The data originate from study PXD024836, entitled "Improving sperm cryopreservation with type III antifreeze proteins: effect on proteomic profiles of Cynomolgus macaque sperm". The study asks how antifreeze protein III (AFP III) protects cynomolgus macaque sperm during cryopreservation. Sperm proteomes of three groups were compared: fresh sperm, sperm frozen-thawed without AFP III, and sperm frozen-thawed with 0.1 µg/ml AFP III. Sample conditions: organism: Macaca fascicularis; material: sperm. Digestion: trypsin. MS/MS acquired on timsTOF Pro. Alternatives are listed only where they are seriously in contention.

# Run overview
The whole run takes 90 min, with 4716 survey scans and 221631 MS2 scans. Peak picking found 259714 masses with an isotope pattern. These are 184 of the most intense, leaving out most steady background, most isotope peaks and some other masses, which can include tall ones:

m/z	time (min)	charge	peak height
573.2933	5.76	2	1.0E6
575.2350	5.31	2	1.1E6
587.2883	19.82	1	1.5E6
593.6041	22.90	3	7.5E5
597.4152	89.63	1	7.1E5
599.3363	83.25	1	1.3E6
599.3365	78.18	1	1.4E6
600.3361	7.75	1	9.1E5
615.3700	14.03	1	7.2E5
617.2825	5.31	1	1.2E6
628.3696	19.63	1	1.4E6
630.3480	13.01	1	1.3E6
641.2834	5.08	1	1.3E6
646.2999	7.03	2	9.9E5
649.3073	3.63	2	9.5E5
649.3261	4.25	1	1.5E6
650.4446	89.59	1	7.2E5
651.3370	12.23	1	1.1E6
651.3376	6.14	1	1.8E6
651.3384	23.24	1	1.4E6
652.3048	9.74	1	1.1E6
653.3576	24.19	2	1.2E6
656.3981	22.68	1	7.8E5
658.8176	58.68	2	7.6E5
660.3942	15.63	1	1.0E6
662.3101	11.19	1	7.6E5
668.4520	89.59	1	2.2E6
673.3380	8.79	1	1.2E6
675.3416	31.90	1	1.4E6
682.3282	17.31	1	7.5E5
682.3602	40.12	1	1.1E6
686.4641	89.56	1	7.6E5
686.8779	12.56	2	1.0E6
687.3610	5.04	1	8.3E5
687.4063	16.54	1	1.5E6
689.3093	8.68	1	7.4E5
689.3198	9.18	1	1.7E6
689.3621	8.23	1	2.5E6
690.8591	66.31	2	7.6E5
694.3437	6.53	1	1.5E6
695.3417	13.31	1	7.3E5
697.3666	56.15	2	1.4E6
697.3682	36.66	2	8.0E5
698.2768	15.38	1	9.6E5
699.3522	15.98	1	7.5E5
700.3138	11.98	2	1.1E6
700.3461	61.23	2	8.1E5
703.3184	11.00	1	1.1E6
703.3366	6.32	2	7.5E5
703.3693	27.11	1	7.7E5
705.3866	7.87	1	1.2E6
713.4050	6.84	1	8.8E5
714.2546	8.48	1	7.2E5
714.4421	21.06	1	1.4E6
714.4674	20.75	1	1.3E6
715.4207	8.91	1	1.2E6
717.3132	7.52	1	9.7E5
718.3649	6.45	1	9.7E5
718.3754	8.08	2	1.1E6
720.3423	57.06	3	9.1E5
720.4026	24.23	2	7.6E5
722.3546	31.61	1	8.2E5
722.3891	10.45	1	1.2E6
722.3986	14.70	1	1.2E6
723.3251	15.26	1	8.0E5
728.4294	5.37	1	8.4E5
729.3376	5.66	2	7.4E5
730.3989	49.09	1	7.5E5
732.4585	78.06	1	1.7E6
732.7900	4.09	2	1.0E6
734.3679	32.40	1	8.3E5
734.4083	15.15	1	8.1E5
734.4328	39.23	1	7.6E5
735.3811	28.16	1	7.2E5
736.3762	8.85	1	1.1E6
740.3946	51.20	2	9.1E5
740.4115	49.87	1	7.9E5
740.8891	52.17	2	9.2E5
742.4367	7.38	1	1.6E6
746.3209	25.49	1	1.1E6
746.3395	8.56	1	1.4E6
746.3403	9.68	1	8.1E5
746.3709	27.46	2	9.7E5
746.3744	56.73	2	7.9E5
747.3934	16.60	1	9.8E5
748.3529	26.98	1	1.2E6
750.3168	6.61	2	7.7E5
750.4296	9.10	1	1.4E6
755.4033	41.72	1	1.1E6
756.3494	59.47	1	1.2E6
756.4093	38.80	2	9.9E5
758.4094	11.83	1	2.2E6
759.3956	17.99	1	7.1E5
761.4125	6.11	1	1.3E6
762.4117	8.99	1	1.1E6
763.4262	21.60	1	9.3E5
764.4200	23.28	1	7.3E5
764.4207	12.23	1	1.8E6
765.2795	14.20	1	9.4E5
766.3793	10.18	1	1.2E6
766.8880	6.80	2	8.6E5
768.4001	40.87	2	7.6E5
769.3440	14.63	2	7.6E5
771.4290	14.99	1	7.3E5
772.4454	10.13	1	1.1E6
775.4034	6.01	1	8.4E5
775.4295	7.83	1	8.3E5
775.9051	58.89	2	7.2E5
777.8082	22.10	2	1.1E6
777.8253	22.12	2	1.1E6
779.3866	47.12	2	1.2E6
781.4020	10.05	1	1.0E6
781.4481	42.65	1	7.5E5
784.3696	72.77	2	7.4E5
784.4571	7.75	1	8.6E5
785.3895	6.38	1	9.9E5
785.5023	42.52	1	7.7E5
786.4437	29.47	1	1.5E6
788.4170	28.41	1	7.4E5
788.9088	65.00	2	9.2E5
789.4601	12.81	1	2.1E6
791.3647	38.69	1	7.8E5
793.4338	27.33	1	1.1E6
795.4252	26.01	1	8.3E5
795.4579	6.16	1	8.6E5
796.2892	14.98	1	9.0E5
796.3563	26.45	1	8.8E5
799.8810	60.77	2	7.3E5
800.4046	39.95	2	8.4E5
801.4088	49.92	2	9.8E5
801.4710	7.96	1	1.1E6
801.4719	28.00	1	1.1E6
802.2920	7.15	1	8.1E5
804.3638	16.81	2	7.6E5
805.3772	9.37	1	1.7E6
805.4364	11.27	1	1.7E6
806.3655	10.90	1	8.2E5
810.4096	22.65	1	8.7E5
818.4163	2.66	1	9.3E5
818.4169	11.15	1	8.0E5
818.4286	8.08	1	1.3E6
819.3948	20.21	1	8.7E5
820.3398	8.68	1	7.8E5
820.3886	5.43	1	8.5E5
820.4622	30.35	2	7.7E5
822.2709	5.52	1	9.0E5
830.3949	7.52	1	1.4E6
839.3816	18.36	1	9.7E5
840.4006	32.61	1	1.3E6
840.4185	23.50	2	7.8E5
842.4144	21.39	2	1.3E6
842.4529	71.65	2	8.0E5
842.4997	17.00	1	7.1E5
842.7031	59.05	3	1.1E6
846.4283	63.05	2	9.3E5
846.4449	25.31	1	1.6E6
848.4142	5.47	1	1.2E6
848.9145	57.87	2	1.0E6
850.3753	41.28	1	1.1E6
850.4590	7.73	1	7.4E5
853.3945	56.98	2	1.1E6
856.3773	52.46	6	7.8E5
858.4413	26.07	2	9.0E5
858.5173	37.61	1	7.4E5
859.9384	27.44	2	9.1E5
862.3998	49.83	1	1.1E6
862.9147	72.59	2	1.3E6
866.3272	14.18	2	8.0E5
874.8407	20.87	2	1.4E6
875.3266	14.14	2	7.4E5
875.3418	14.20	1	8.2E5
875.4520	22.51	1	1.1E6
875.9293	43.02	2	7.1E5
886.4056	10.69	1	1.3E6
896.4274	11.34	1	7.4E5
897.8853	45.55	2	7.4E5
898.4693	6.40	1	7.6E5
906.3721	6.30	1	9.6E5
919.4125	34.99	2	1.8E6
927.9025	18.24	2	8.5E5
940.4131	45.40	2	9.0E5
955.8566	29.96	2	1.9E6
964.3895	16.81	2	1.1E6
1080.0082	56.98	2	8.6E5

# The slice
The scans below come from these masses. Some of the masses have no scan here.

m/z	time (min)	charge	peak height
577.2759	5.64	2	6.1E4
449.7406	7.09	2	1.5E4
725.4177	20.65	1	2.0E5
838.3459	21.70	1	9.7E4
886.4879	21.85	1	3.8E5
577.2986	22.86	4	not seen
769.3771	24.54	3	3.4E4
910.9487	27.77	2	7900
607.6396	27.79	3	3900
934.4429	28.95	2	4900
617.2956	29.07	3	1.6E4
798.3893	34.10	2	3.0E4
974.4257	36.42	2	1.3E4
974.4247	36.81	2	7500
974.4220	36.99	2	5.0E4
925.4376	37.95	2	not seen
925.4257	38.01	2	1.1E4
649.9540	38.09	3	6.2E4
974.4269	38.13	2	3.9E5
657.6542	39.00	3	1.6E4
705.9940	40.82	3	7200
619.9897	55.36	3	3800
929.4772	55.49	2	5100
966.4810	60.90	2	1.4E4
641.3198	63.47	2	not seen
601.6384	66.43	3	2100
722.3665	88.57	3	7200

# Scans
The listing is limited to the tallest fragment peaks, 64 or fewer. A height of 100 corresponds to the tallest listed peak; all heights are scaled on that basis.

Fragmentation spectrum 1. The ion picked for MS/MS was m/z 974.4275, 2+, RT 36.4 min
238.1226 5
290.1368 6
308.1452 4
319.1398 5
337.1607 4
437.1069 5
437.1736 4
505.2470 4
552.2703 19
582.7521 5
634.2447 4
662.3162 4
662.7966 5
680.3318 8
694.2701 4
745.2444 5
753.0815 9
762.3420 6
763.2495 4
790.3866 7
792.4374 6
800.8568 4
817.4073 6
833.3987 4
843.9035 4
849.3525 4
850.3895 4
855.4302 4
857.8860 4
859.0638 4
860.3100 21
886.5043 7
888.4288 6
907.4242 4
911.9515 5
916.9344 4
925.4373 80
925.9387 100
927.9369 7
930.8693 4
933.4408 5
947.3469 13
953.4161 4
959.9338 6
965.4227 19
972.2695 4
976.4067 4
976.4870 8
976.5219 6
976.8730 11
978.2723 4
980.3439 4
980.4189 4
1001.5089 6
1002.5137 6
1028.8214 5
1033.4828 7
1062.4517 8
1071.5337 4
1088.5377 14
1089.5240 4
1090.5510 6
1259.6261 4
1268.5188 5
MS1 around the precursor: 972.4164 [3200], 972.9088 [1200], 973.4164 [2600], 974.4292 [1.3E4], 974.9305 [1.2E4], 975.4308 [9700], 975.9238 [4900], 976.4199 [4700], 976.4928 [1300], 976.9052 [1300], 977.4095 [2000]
Candidates:
1) YALGFQHALSPSTS(+79.97)TC(+57.02)K - 0.40
2) YALGFQHALSPS(+79.97)TSTC(+57.02)K - 0.20
3) YALGFQHALSPSTST(+79.97)C(+57.02)K - 0.15
4) YALGFQHALSPST(+79.97)STC(+57.02)K - 0.10
Interpreted peaks, assuming the first: prec-H3PO4^2 iso1 (925.9387) | prec-H3PO4^2 (925.4373) | y7 (860.3100) | b5 (552.2703) | prec-H2O^2 (965.4227) | b10 (1088.5377) | y8 (947.3469) | b6 (680.3318) | y10-H3PO4 (1033.4828) | b8 (888.4288) | y7-H3PO4 (762.3420) | b9 iso1 (1002.5137) | b9 (1001.5089) | y11 (1268.5188) | y6-H2O (745.2444) | b6-H2O (662.3162) | y6 (763.2495) | internal QHA (337.1607) | y16-H3PO4^2 (843.9035)

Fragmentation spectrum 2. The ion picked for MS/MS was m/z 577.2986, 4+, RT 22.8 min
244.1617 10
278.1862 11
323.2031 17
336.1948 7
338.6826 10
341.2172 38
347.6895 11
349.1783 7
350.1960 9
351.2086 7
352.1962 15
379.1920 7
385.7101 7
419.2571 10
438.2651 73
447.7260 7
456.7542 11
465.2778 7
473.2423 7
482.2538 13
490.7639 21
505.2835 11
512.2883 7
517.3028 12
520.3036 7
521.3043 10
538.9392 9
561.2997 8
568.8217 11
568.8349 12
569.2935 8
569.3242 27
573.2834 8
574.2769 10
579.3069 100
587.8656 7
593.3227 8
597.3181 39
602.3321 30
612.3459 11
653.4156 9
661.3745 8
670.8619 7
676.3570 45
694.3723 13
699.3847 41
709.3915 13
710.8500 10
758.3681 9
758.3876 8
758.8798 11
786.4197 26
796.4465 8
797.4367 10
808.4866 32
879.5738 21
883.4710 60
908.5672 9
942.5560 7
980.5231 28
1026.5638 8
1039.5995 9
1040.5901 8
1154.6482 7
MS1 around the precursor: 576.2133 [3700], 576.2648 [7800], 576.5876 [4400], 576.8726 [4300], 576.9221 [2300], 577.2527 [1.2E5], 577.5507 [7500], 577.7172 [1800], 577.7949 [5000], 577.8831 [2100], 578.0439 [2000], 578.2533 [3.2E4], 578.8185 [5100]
Candidates:
1) EEIKPPPPPSPPPRPAT(+79.97)PPPK - 0.90
Interpreted peaks: b5-H2O (579.3069) | y4 (438.2651) | b6-H2O (676.3570) | b5 (597.3181) | y3 (341.2172) | a5 (569.3242) | y3-H2O (323.2031) | b4-H2O (482.2538) | b6 (694.3723) | y14-H3PO4^2 (709.3915) | y11-H3PO4^2 (568.8349) | b6^2 (347.6895) | y12-H3PO4^2 (612.3459) | y5-H3PO4 (521.3043) | b6-H2O^2 (338.6826) | y2 (244.1617) | y10-H3PO4 (1039.5995) | y14^2 (758.3876) | y10^2 (569.2935) | y9-H3PO4 (942.5560) | internal PPR (351.2086) | internal PPPS (379.1920) | y10-H3PO4^2 (520.3036)

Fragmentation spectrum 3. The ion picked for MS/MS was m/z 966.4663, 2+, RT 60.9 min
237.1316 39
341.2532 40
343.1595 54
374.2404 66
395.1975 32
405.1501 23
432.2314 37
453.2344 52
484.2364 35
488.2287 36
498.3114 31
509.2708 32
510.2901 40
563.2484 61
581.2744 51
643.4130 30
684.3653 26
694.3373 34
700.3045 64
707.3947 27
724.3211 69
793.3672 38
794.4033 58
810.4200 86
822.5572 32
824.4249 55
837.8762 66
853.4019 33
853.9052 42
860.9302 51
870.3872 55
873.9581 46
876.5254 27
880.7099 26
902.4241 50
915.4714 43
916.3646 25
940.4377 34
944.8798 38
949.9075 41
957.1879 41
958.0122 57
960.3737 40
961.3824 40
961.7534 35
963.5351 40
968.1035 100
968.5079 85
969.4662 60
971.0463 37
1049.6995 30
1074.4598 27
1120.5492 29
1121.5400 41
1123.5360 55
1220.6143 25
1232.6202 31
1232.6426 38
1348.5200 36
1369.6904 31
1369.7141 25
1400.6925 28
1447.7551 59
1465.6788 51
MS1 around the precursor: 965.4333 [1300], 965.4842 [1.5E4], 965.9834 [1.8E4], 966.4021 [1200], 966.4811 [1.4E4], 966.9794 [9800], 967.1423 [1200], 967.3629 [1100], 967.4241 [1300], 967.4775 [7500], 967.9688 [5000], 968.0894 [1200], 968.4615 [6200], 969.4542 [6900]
Candidates: not identified

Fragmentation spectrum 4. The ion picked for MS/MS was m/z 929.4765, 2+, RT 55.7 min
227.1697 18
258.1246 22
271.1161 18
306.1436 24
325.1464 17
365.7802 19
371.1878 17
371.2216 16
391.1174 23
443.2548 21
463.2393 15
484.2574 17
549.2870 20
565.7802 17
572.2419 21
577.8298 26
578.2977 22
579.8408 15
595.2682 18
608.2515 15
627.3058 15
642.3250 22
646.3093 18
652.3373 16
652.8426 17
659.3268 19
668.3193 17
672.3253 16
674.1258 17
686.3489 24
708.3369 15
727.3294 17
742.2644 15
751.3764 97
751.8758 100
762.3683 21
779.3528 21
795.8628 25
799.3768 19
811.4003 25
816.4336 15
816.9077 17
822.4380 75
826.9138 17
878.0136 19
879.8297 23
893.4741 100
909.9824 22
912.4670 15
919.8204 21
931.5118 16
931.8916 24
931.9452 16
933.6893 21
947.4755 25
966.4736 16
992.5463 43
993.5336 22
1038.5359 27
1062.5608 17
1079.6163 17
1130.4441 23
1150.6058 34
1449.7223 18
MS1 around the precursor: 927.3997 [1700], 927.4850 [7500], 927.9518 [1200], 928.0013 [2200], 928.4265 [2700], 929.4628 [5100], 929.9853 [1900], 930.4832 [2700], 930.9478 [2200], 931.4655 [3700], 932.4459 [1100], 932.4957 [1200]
Candidates:
1) AYATTSIASVAGLTAAAYR - 0.90
Interpreted peaks: y9 (893.4741) | y8 (822.4380) | y10 (992.5463) | y12 (1150.6058) | b10-H2O (947.4755) | b3 (306.1436) | b6 (595.2682) | y11-NH3 (1062.5608) | y6 (652.3373)

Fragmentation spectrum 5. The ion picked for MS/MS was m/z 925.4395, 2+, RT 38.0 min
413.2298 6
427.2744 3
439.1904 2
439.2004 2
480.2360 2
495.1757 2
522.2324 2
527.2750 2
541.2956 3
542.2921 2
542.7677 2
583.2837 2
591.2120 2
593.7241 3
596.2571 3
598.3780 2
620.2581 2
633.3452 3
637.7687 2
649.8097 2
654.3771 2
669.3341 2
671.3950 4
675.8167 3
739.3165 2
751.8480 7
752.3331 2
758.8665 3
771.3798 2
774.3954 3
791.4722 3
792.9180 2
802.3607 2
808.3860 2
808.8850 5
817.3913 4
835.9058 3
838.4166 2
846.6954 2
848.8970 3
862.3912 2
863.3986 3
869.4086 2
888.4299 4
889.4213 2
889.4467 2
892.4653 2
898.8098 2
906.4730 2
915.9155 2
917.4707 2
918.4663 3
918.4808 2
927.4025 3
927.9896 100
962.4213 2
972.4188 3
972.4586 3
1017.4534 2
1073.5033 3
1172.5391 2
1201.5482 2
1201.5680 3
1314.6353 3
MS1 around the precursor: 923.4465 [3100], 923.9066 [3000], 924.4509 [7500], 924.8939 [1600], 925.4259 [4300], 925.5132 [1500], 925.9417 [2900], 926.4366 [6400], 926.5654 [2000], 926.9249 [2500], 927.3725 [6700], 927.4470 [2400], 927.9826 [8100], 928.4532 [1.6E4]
Candidates: unassigned

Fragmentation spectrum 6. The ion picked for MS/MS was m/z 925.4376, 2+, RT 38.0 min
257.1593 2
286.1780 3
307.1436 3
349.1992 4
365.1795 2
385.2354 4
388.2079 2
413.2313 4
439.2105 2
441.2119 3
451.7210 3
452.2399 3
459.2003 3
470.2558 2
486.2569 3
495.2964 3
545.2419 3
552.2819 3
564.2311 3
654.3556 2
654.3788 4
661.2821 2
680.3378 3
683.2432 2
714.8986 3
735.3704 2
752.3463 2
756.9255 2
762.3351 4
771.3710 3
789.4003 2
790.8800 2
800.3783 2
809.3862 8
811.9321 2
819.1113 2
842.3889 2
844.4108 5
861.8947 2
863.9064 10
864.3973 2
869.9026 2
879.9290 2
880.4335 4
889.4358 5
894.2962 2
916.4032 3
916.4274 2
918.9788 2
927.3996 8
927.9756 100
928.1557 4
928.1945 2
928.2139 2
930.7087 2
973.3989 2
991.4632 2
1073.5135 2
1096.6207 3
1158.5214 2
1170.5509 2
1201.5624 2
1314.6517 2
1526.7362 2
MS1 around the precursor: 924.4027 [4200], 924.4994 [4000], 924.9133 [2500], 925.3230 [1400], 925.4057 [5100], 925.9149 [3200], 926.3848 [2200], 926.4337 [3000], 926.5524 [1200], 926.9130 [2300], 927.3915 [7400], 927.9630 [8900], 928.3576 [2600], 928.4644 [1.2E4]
Candidates: unidentified

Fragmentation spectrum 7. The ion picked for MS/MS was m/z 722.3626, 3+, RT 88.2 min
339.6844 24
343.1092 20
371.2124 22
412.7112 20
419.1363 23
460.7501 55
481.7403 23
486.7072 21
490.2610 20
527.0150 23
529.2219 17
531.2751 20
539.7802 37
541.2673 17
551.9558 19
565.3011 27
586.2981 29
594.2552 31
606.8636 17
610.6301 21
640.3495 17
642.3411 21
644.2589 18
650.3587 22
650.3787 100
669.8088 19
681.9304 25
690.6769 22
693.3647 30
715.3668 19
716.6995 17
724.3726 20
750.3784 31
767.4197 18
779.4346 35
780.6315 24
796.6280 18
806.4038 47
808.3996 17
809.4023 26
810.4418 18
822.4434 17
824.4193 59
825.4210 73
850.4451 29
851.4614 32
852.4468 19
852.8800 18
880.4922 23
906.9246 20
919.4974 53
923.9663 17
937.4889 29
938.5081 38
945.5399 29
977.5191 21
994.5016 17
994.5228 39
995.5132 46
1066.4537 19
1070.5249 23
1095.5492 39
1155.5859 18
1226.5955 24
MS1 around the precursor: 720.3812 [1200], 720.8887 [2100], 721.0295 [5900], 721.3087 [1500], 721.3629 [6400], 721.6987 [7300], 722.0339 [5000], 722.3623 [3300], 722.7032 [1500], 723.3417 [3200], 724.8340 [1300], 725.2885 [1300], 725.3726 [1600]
Candidates:
1) NLHSVTGTLM(+15.99)TDTQFVSAVK - 0.60
2) another sequence or form - 0.40
Interpreted peaks: y6 (650.3787) | y10 (1095.5492) | y9 (994.5228) | y10-NH3^2 (539.7802) | b11^2 (586.2981) | b10 (1070.5249) | prec-NH3^3 (716.6995)

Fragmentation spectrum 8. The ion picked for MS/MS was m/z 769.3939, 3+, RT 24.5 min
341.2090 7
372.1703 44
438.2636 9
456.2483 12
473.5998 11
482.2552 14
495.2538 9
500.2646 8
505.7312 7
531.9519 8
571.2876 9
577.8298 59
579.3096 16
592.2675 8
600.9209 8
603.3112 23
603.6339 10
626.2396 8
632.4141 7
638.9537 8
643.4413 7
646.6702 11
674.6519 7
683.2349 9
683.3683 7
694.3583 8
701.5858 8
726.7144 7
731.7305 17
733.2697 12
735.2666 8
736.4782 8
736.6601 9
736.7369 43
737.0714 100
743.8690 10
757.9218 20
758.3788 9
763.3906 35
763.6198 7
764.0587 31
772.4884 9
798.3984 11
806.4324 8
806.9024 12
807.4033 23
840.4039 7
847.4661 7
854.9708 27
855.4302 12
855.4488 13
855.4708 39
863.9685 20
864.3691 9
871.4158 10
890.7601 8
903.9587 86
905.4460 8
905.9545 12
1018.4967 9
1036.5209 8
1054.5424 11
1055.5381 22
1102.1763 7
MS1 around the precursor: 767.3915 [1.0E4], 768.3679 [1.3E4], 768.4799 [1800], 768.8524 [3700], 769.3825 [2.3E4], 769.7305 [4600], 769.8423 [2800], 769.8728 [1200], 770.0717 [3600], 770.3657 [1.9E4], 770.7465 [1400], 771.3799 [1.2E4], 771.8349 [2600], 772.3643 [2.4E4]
The same neutral mass as scan 2, at another charge, but 2 min later. A modification may sit on another residue here, which would move the fragments between the two sites. Recurring here: that scan's b6, y3, y4 and y14^2.
Candidates:
1) EEIKPPPPPS(+79.97)PPPRPATPPPK - 0.80
2) another sequence or form - 0.20
Interpreted peaks: prec-H3PO4^3 iso1 (737.0714) | y17^2 (903.9587) | y11^2 (577.8298) | b3 (372.1703) | prec-H3PO4^3 (736.7369) | y17-H3PO4^2 iso1 (855.4708) | prec-H2O^3 (763.3906) | y17-H3PO4^2 (854.9708) | y15^2 iso1 (807.4033) | y15-H3PO4^2 (757.9218) | b5-H2O (579.3096) | b4-H2O (482.2552) | y16^2 (855.4302) | y15^2 (806.9024) | b10-H3PO4 (1054.5424) | y15-NH3^2 (798.3984) | y14^2 (758.3788) | y4 (438.2636) | b4 (500.2646) | b6 (694.3583) | y16-H3PO4^2 (806.4324) | b15-NH3^2 (840.4039) | y19^3 (683.3683) | y3 (341.2090)

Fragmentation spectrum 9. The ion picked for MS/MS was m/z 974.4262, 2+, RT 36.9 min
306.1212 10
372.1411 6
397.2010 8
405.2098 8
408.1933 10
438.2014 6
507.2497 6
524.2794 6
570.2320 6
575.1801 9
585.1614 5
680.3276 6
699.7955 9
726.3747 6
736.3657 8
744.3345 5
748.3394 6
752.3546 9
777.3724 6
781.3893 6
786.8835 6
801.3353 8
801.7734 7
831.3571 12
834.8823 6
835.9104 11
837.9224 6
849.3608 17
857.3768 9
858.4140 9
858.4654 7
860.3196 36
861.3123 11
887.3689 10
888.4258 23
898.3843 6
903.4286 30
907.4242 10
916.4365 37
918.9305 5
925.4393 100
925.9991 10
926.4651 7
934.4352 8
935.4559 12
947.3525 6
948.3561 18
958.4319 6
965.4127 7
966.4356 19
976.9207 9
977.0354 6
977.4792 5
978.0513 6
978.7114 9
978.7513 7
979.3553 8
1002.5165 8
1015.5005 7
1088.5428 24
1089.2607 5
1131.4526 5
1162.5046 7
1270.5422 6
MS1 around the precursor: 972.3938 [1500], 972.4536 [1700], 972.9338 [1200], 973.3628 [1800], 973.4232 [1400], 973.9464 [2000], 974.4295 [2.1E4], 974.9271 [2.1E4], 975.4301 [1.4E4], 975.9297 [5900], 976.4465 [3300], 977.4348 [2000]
Candidates:
1) YALGFQHALSPSTS(+79.97)TC(+57.02)K - 0.60
2) YALGFQHALSPS(+79.97)TSTC(+57.02)K - 0.15
3) YALGFQHALSPSTST(+79.97)C(+57.02)K - 0.10
4) YALGFQHALSPST(+79.97)STC(+57.02)K - 0.10
Interpreted peaks, assuming the first: prec-H3PO4^2 (925.4393) | y7 (860.3196) | b10 (1088.5428) | b8 (888.4258) | y8-H3PO4 (849.3608) | y3 (408.1933) | y4 (575.1801) | y15^2 (857.3768) | b4 (405.2098) | prec-H2O^2 (965.4127) | y8 (947.3525) | b6 (680.3276) | y10 (1131.4526)

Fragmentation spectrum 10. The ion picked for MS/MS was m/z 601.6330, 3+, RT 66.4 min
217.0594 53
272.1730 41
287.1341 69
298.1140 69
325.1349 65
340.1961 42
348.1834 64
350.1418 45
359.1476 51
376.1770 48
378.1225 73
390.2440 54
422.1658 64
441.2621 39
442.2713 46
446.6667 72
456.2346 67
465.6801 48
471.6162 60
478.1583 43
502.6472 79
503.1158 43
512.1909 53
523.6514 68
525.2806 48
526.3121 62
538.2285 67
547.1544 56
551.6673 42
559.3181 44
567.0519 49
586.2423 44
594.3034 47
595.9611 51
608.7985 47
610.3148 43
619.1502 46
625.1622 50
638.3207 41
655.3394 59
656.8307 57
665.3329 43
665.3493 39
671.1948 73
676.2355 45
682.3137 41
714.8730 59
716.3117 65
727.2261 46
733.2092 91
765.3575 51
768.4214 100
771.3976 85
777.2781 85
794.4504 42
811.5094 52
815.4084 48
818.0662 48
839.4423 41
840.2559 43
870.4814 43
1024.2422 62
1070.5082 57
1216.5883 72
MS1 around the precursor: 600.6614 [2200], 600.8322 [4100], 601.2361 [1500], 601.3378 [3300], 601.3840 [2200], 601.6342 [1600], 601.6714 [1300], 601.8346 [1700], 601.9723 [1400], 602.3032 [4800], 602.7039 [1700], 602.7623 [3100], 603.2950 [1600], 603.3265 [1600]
Candidates:
1) M(+15.99)NLVLFDDALEHLTR - 0.90
Interpreted peaks: y6 (768.4214) | y10 (1216.5883) | b4-H2O (456.2346) | y4 (526.3121) | y5 (655.3394) | y12^2 (714.8730) | y11-NH3^2 (656.8307) | prec-NH3^3 (595.9611) | y10^2 (608.7985) | y5-NH3 (638.3207) | y11^2 (665.3493)

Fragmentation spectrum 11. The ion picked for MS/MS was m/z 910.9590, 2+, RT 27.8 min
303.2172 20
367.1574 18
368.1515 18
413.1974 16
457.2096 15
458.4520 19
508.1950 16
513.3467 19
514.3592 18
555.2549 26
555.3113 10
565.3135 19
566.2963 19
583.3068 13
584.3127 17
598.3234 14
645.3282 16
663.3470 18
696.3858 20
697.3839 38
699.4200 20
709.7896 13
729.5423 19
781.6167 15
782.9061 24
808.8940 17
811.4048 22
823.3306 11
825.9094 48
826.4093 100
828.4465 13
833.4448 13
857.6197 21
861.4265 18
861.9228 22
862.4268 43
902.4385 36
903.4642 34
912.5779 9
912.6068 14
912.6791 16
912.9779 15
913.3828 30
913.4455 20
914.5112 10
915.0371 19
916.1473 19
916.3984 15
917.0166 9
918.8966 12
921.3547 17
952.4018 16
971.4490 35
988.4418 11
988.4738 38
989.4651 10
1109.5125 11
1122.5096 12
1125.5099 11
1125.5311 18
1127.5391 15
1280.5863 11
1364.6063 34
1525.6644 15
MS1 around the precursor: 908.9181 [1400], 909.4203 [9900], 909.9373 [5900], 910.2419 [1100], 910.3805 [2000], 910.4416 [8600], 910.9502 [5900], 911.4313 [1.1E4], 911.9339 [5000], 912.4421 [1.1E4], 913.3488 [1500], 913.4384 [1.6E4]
Candidates:
1) VAPDTVIHC(+57.02)EGEPIKR - 0.99
Interpreted peaks: y14^2 (825.9094) | y15^2 iso2 (862.4268) | y8 (988.4738) | prec-NH3^2 (902.4385) | y8-NH3 (971.4490) | y15^2 iso1 (861.9228) | y6 (699.4200) | y2 (303.2172) | b7 (696.3858) | y4 (513.3467) | y15^2 (861.4265) | y9 (1125.5311) | internal PDTV (413.1974) | y7 (828.4465) | b8 (833.4448) | b6 (583.3068) | b10 (1122.5096) | a6 (555.3113)

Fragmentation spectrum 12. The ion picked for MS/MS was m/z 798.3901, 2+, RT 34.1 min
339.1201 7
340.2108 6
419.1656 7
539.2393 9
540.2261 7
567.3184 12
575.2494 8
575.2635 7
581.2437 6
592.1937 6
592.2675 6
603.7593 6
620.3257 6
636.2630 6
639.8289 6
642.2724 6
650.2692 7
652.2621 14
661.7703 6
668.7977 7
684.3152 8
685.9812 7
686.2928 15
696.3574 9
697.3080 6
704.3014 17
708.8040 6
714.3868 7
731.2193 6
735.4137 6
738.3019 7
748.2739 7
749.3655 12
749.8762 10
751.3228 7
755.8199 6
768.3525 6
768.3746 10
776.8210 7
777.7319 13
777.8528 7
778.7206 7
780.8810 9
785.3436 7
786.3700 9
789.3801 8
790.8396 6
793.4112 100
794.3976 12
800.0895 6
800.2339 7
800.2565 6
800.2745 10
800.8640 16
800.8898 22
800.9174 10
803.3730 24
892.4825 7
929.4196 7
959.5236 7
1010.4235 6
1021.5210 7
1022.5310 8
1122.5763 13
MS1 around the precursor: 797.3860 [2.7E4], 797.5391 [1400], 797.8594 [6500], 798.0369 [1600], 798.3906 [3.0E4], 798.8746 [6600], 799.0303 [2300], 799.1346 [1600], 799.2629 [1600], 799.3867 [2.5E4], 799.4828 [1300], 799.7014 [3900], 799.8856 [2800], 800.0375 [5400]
Candidates:
1) VEGSTTEVPEGLQLH - 0.90
Interpreted peaks: y7 (793.4112) | b8 (803.3730) | b7 (704.3014) | b7-H2O (686.2928) | y10 (1122.5763) | y5 (567.3184) | y6 (696.3574) | prec-H2O^2 (789.3801) | y9 iso1 (1022.5310) | y9 (1021.5210) | y8 (892.4825) | b6 (575.2635)

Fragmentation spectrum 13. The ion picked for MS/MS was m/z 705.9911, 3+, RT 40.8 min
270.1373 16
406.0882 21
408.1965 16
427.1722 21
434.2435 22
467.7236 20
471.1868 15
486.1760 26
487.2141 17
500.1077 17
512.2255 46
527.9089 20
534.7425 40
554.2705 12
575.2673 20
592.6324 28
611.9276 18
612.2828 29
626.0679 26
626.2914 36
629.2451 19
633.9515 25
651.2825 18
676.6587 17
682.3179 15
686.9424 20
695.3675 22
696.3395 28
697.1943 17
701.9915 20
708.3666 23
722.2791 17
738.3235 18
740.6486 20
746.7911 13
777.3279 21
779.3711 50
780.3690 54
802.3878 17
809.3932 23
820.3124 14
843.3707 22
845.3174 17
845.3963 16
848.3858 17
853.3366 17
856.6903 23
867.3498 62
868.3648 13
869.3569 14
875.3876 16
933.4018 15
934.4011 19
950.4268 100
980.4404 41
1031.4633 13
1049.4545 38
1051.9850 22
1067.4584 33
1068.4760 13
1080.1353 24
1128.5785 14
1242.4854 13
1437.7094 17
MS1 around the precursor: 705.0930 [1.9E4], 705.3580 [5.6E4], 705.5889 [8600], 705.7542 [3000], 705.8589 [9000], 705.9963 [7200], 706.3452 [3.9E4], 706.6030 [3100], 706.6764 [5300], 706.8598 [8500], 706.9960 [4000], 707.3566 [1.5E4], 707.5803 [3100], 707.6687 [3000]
Candidates:
1) TIHC(+57.02)PEELSVGNPEGAFMK - 0.90
Interpreted peaks: y9 (950.4268) | b7 (867.3498) | y7 (779.3711) | b4 (512.2255) | b8 (980.4404) | b9-H2O (1049.4545) | b9 (1067.4584) | b11^2 (612.2828) | b6 (738.3235) | y8-H2O (875.3876) | y3-NH3 (408.1965) | y6 (682.3179) | y9-NH3 (933.4018)

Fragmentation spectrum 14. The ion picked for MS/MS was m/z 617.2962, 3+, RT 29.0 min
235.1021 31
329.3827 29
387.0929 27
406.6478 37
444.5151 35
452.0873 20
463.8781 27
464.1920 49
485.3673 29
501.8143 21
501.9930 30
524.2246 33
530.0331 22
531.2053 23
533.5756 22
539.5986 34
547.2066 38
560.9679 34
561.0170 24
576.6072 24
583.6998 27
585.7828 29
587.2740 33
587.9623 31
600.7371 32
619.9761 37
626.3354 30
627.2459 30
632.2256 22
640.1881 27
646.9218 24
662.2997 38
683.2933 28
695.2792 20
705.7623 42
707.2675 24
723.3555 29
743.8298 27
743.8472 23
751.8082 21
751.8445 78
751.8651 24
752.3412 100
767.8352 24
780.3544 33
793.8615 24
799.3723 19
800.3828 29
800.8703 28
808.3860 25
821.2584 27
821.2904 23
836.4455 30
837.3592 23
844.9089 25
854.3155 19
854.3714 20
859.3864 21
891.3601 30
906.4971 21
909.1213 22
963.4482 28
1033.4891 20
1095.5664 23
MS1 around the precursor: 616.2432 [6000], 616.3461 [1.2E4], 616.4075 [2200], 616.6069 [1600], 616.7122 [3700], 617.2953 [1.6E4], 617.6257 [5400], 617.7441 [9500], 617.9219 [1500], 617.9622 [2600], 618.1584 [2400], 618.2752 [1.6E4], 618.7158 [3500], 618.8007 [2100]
Candidates: none found

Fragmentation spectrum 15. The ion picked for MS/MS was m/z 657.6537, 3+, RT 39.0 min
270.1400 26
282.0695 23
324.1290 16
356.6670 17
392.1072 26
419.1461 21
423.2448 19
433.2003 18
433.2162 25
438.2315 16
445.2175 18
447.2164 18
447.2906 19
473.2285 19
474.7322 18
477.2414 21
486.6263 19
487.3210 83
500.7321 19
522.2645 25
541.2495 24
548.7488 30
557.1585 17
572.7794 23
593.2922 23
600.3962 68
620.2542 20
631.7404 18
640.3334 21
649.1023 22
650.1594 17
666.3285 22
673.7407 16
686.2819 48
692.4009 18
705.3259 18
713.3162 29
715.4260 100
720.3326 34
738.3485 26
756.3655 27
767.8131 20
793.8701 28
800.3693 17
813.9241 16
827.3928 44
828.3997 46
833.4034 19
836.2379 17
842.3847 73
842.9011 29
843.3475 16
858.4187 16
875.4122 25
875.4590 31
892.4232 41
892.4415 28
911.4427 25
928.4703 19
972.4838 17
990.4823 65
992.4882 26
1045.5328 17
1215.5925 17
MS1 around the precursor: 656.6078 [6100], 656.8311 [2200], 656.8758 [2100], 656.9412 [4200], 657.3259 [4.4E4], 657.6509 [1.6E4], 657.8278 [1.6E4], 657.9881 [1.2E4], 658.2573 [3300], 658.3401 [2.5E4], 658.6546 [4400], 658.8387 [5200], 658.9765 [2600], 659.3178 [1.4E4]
Candidates:
1) STVPHAYAT(-18.01)ADC(+57.02)DLGAVLK - 0.90
Interpreted peaks: y7 (715.4260) | y5 (487.3210) | y6 (600.3962) | y9 (990.4823) | b13^2 (686.2819) | b8 iso1 (828.3997) | b8 (827.3928) | b9-H2O (892.4232) | y8 (875.4590) | b11^2 (548.7488) | y15^2 (793.8701) | b7 (756.3655) | b7-H2O (738.3485) | b3-H2O (270.1400) | b5 (522.2645) | b6 (593.2922) | y11^2 (572.7794) | y16-H2O^2 (833.4034) | y9-H2O (972.4838) | y12 (1215.5925) | y8-NH3 (858.4187) | y8^2 (438.2315)

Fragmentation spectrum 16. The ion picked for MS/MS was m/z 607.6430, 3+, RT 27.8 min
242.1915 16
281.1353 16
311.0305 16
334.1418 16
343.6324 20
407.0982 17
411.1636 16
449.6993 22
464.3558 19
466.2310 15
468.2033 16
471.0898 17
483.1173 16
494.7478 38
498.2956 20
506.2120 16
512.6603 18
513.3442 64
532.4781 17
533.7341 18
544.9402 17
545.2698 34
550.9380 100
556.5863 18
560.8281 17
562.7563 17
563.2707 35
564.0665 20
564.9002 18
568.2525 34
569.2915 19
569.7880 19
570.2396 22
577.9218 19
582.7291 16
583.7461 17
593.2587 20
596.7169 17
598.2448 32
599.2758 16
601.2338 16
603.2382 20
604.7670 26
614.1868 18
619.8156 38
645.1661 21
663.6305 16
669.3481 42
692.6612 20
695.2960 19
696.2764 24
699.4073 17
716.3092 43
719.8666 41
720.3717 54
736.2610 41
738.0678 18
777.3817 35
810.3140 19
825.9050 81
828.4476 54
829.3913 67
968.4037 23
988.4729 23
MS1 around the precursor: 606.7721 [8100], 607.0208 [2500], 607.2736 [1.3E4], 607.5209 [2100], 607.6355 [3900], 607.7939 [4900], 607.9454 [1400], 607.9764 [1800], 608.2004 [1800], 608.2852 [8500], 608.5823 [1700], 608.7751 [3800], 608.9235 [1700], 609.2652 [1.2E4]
Same neutral mass as scan 11, at another charge and at about the same time. The peaks in common include scan 11's y4, y6, y7, y8 and y14^2.
Candidates:
1) VAPDTVIHC(+57.02)EGEPIKR - 0.99
Interpreted peaks: y14^3 (550.9380) | y14^2 (825.9050) | y4 (513.3442) | y7 (828.4476) | y12^2 iso1 (720.3717) | y11^2 (669.3481) | y12^2 (719.8666) | y8^2 (494.7478) | y10^2 (619.8156) | y13^2 (777.3817) | y9^2 (563.2707) | y8 (988.4729) | y6 (699.4073) | b5-H2O (466.2310)

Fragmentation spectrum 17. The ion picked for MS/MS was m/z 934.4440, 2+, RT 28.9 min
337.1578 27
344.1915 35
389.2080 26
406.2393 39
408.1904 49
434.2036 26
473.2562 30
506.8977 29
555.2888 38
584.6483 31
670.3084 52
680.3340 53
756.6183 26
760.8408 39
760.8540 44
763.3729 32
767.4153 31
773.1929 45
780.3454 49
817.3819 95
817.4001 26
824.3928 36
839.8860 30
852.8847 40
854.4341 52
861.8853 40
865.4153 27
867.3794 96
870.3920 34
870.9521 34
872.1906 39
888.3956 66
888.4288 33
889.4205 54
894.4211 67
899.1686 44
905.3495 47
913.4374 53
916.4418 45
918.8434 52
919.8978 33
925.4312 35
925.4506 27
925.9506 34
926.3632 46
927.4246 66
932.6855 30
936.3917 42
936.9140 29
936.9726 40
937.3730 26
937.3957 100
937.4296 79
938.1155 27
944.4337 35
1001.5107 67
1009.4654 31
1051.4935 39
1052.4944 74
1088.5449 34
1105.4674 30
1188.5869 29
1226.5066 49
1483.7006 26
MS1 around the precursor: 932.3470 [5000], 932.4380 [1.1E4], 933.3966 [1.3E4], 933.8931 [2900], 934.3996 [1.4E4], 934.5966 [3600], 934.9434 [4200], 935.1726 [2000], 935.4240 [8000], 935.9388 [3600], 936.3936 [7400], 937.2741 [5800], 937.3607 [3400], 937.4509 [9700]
Candidates:
1) YALGFQHALSPSTSTC(+57.02)K - 0.90
Interpreted peaks: y8 (867.3794) | b9 (1001.5107) | b6 (680.3340) | y3 (408.1904) | y7 (780.3454) | y14^2 (760.8540) | b16-NH3^2 (852.8847) | y10 (1051.4935) | b10 (1088.5449) | prec-NH3^2 (925.9506) | b8 (888.4288) | internal QHA (337.1578) | prec-H2O^2 (925.4506) | b7 (817.4001)

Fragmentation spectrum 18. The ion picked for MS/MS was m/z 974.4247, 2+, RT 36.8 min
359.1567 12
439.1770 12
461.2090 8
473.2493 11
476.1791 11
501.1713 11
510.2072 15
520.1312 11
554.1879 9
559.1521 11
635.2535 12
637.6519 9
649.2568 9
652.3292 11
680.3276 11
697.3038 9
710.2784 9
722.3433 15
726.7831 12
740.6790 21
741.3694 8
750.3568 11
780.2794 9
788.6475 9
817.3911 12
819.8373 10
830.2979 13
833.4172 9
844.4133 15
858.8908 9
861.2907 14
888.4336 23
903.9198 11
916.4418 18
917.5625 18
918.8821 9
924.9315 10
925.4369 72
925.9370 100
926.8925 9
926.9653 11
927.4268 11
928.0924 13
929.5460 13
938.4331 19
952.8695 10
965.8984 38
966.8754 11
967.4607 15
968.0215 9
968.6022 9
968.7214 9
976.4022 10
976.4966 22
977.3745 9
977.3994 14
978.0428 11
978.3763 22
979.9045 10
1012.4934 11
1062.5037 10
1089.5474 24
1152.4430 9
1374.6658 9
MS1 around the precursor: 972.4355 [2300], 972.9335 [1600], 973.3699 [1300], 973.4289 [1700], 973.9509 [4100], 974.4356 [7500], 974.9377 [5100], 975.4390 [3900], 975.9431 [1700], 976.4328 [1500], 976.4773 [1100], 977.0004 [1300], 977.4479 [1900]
Candidates: not identified

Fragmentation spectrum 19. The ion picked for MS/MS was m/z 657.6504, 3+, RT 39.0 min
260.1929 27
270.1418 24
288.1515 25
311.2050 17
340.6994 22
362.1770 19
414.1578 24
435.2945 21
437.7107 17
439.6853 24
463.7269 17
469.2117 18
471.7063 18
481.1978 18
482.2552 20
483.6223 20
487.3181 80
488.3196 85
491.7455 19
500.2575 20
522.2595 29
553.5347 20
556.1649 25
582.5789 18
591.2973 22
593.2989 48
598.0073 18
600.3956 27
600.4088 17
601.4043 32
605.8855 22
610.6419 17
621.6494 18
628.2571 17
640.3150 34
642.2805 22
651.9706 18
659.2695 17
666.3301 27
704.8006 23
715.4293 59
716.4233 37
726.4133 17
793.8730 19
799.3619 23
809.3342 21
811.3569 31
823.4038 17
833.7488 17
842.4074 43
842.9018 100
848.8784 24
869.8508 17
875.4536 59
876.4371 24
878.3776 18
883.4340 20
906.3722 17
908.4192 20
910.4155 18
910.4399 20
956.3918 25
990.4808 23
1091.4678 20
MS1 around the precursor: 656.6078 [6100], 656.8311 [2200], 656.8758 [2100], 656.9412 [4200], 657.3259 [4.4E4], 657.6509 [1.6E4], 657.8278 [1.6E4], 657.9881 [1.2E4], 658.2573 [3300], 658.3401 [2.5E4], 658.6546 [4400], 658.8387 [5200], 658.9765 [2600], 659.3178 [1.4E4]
The same precursor as scan 15 and at about the same time. The peaks in common include scan 15's b5, b6, y5, y6, y7, y8, y9 and y15^2.
Candidates:
1) STVPHAYAT(-18.01)ADC(+57.02)DLGAVLK - 0.85
2) another sequence or form - 0.15
Interpreted peaks: y5 (487.3181) | y8 (875.4536) | y7 (715.4293) | b6 (593.2989) | y16^2 (842.4074) | b5 (522.2595) | y2 (260.1929) | b3 (288.1515) | b3-H2O (270.1418) | y9 (990.4808) | y17-NH3^2 (883.4340) | b9 (910.4399) | y15^2 (793.8730) | internal PHAY (469.2117) | prec-NH3^3 (651.9706) | y6 (600.4088)

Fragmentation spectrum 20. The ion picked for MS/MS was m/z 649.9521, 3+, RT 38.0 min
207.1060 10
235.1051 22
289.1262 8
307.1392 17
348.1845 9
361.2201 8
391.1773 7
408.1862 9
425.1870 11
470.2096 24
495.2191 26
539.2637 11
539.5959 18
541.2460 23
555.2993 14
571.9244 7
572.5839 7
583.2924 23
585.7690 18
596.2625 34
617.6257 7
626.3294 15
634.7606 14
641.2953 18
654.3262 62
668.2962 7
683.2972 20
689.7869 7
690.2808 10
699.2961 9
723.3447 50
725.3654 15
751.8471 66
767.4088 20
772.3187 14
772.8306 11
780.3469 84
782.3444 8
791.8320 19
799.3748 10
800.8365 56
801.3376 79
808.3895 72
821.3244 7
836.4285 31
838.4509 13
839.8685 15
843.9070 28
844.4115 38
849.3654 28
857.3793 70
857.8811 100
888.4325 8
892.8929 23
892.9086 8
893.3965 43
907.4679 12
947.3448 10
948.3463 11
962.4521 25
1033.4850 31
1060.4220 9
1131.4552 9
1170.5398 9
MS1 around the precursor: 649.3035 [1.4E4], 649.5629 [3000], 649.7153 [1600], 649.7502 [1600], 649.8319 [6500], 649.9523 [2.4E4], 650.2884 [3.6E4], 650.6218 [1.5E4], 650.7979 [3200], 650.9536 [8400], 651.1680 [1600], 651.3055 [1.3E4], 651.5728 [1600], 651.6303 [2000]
Relative to scan 17, the neutral mass is about 79.96 Da heavier. Shared peaks include scan 17's b8, y3 and y7. Shifted by that mass, divided by the ion's charge: scan 17's y8 to 947.3448, y10 to 1131.4552, y14^2 to 800.8365.
Candidates:
1) YALGFQHALS(+79.97)PSTSTC(+57.02)K - 0.99
Interpreted peaks: y15^2 iso1 (857.8811) | y7 (780.3469) | y14^2 iso1 (801.3376) | y15-H3PO4^2 (808.3895) | y15^2 (857.3793) | y14-H3PO4^2 (751.8471) | y14^2 (800.8365) | y13-H3PO4^2 (723.3447) | y16-H3PO4^2 iso1 (844.4115) | y5 (596.2625) | y10-H3PO4 (1033.4850) | y8-H3PO4 (849.3654) | y16-H3PO4^2 (843.9070) | y4 (495.2191) | y9-H3PO4 (962.4521) | internal GFQH (470.2096) | b2 (235.1051) | y6 (683.2972) | y14-H2O^2 (791.8320) | y11-H3PO4^2 (585.7690) | y2 (307.1392) | y11^2 (634.7606) | y13^2 (772.3187) | y8 iso1 (948.3463) | y8-H3PO4^2 (425.1870) | y12-NH3^2 (690.2808) | y8 (947.3448) | b7-H2O (799.3748) | y9 (1060.4220) | y10 (1131.4552) | b3 (348.1845) | y11-H3PO4 (1170.5398) | y3 (408.1862) | b8 (888.4325) | y16^2 (892.9086) | b12-NH3^2 (668.2962) | y15^3 (571.9244) | y12-H2O^2 (689.7869)

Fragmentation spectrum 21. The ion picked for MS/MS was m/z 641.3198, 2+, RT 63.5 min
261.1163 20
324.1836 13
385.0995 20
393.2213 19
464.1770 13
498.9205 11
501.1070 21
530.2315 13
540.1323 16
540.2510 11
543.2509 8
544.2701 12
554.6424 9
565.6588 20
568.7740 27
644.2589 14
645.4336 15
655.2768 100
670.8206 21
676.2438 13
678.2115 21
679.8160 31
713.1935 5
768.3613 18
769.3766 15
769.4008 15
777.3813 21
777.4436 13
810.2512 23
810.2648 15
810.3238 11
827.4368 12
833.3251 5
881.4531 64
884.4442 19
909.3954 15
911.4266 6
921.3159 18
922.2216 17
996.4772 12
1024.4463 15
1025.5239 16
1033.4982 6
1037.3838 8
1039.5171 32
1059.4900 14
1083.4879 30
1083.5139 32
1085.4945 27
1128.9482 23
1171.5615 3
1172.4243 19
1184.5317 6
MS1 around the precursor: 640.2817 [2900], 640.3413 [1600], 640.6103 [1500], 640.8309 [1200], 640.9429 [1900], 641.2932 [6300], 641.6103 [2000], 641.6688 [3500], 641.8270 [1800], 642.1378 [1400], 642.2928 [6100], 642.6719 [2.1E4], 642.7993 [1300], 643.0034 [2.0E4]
Candidates:
1) VVSDLIDSFMR - 0.99
Interpreted peaks: y5 (655.2768) | y7 (881.4531) | y9 (1083.5139) | y6 (768.3613) | y8 (996.4772) | y4 (540.2510)

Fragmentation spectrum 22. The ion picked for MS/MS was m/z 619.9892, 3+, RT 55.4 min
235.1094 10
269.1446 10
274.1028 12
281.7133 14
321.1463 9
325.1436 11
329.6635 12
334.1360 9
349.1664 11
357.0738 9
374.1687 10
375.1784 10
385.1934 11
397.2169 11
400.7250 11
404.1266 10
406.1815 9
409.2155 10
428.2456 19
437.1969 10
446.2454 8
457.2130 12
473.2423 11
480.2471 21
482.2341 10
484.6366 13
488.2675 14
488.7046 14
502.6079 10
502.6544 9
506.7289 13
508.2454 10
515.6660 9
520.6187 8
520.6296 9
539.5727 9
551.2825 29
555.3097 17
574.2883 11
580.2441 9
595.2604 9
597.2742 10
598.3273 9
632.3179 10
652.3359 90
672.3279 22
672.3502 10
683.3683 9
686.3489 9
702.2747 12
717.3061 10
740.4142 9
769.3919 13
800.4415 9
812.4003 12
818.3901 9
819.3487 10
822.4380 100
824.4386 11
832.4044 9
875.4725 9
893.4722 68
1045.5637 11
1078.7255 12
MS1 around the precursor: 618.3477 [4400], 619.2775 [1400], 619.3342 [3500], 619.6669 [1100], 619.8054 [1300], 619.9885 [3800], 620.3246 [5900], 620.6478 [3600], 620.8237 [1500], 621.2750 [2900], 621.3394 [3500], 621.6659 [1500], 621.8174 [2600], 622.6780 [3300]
The same neutral mass as scan 4, at another charge and at about the same time. The peaks in common include scan 4's b6, y6, y8 and y9.
Candidates:
1) AYATTSIASVAGLTAAAYR - 0.90
Interpreted peaks: y8 (822.4380) | y6 (652.3359) | y9 (893.4722) | y5 (551.2825) | y4 (480.2471) | y10-NH3^2 (488.2675) | y3 (409.2155) | internal YATT (437.1969) | b2 (235.1094) | b5 (508.2454) | y9-H2O (875.4725) | y2-NH3 (321.1463) | b6 (595.2604)

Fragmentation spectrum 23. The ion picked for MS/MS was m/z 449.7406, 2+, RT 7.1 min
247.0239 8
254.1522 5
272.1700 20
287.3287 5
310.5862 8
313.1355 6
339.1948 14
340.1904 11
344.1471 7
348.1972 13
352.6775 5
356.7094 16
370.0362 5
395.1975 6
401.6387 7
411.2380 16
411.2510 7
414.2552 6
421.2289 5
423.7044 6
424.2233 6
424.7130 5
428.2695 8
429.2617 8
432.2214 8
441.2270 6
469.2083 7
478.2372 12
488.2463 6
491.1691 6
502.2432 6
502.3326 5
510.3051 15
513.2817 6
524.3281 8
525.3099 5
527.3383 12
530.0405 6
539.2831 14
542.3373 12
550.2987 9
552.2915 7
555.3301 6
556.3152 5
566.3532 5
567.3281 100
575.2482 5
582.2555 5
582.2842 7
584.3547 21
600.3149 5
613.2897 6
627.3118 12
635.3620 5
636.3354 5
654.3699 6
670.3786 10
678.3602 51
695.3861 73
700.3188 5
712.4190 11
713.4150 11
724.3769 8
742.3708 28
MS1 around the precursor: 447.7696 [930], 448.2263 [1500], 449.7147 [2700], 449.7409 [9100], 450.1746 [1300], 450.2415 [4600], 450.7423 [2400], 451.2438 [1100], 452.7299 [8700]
Candidates:
1) GEQGVRPR - 0.99
Interpreted peaks: y5-NH3 (567.3281) | y6-NH3 (695.3861) | y5 (584.3547) | y2 (272.1700) | y6^2 (356.7094) | y4-NH3 (510.3051) | y6-NH3^2 (348.1972) | y4 (527.3383) | b6 (627.3118) | y6 (712.4190) | y3 (428.2695) | b7 (724.3769) | y3-NH3 (411.2510) | prec-NH3^2 (441.2270) | y7^2 (421.2289)

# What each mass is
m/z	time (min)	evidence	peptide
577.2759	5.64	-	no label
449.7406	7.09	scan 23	GEQGVRPR
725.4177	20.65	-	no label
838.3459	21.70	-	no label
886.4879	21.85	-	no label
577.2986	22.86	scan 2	EEIKPPPPPSPPPRPAT(+79.97)PPPK
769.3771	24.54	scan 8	EEIKPPPPPS(+79.97)PPPRPATPPPK (uncertain)
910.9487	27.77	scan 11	VAPDTVIHC(+57.02)EGEPIKR
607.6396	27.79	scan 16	VAPDTVIHC(+57.02)EGEPIKR
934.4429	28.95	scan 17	YALGFQHALSPSTSTC(+57.02)K
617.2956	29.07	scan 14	no label
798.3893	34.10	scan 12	VEGSTTEVPEGLQLH
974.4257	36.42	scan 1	YALGFQHALSPSTS(+79.97)TC(+57.02)K (site uncertain)
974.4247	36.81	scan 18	no label
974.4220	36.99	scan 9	YALGFQHALSPSTS(+79.97)TC(+57.02)K (site uncertain)
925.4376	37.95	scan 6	no label
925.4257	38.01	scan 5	no label
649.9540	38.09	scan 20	YALGFQHALS(+79.97)PSTSTC(+57.02)K
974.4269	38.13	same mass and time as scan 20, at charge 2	YALGFQHALS(+79.97)PSTSTC(+57.02)K
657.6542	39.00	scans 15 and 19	STVPHAYAT(-18.01)ADC(+57.02)DLGAVLK
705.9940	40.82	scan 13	TIHC(+57.02)PEELSVGNPEGAFMK
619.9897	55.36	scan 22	AYATTSIASVAGLTAAAYR
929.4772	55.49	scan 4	AYATTSIASVAGLTAAAYR
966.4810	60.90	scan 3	no label
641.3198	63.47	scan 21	VVSDLIDSFMR
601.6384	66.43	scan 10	M(+15.99)NLVLFDDALEHLTR
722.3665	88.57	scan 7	NLHSVTGTLM(+15.99)TDTQFVSAVK (uncertain)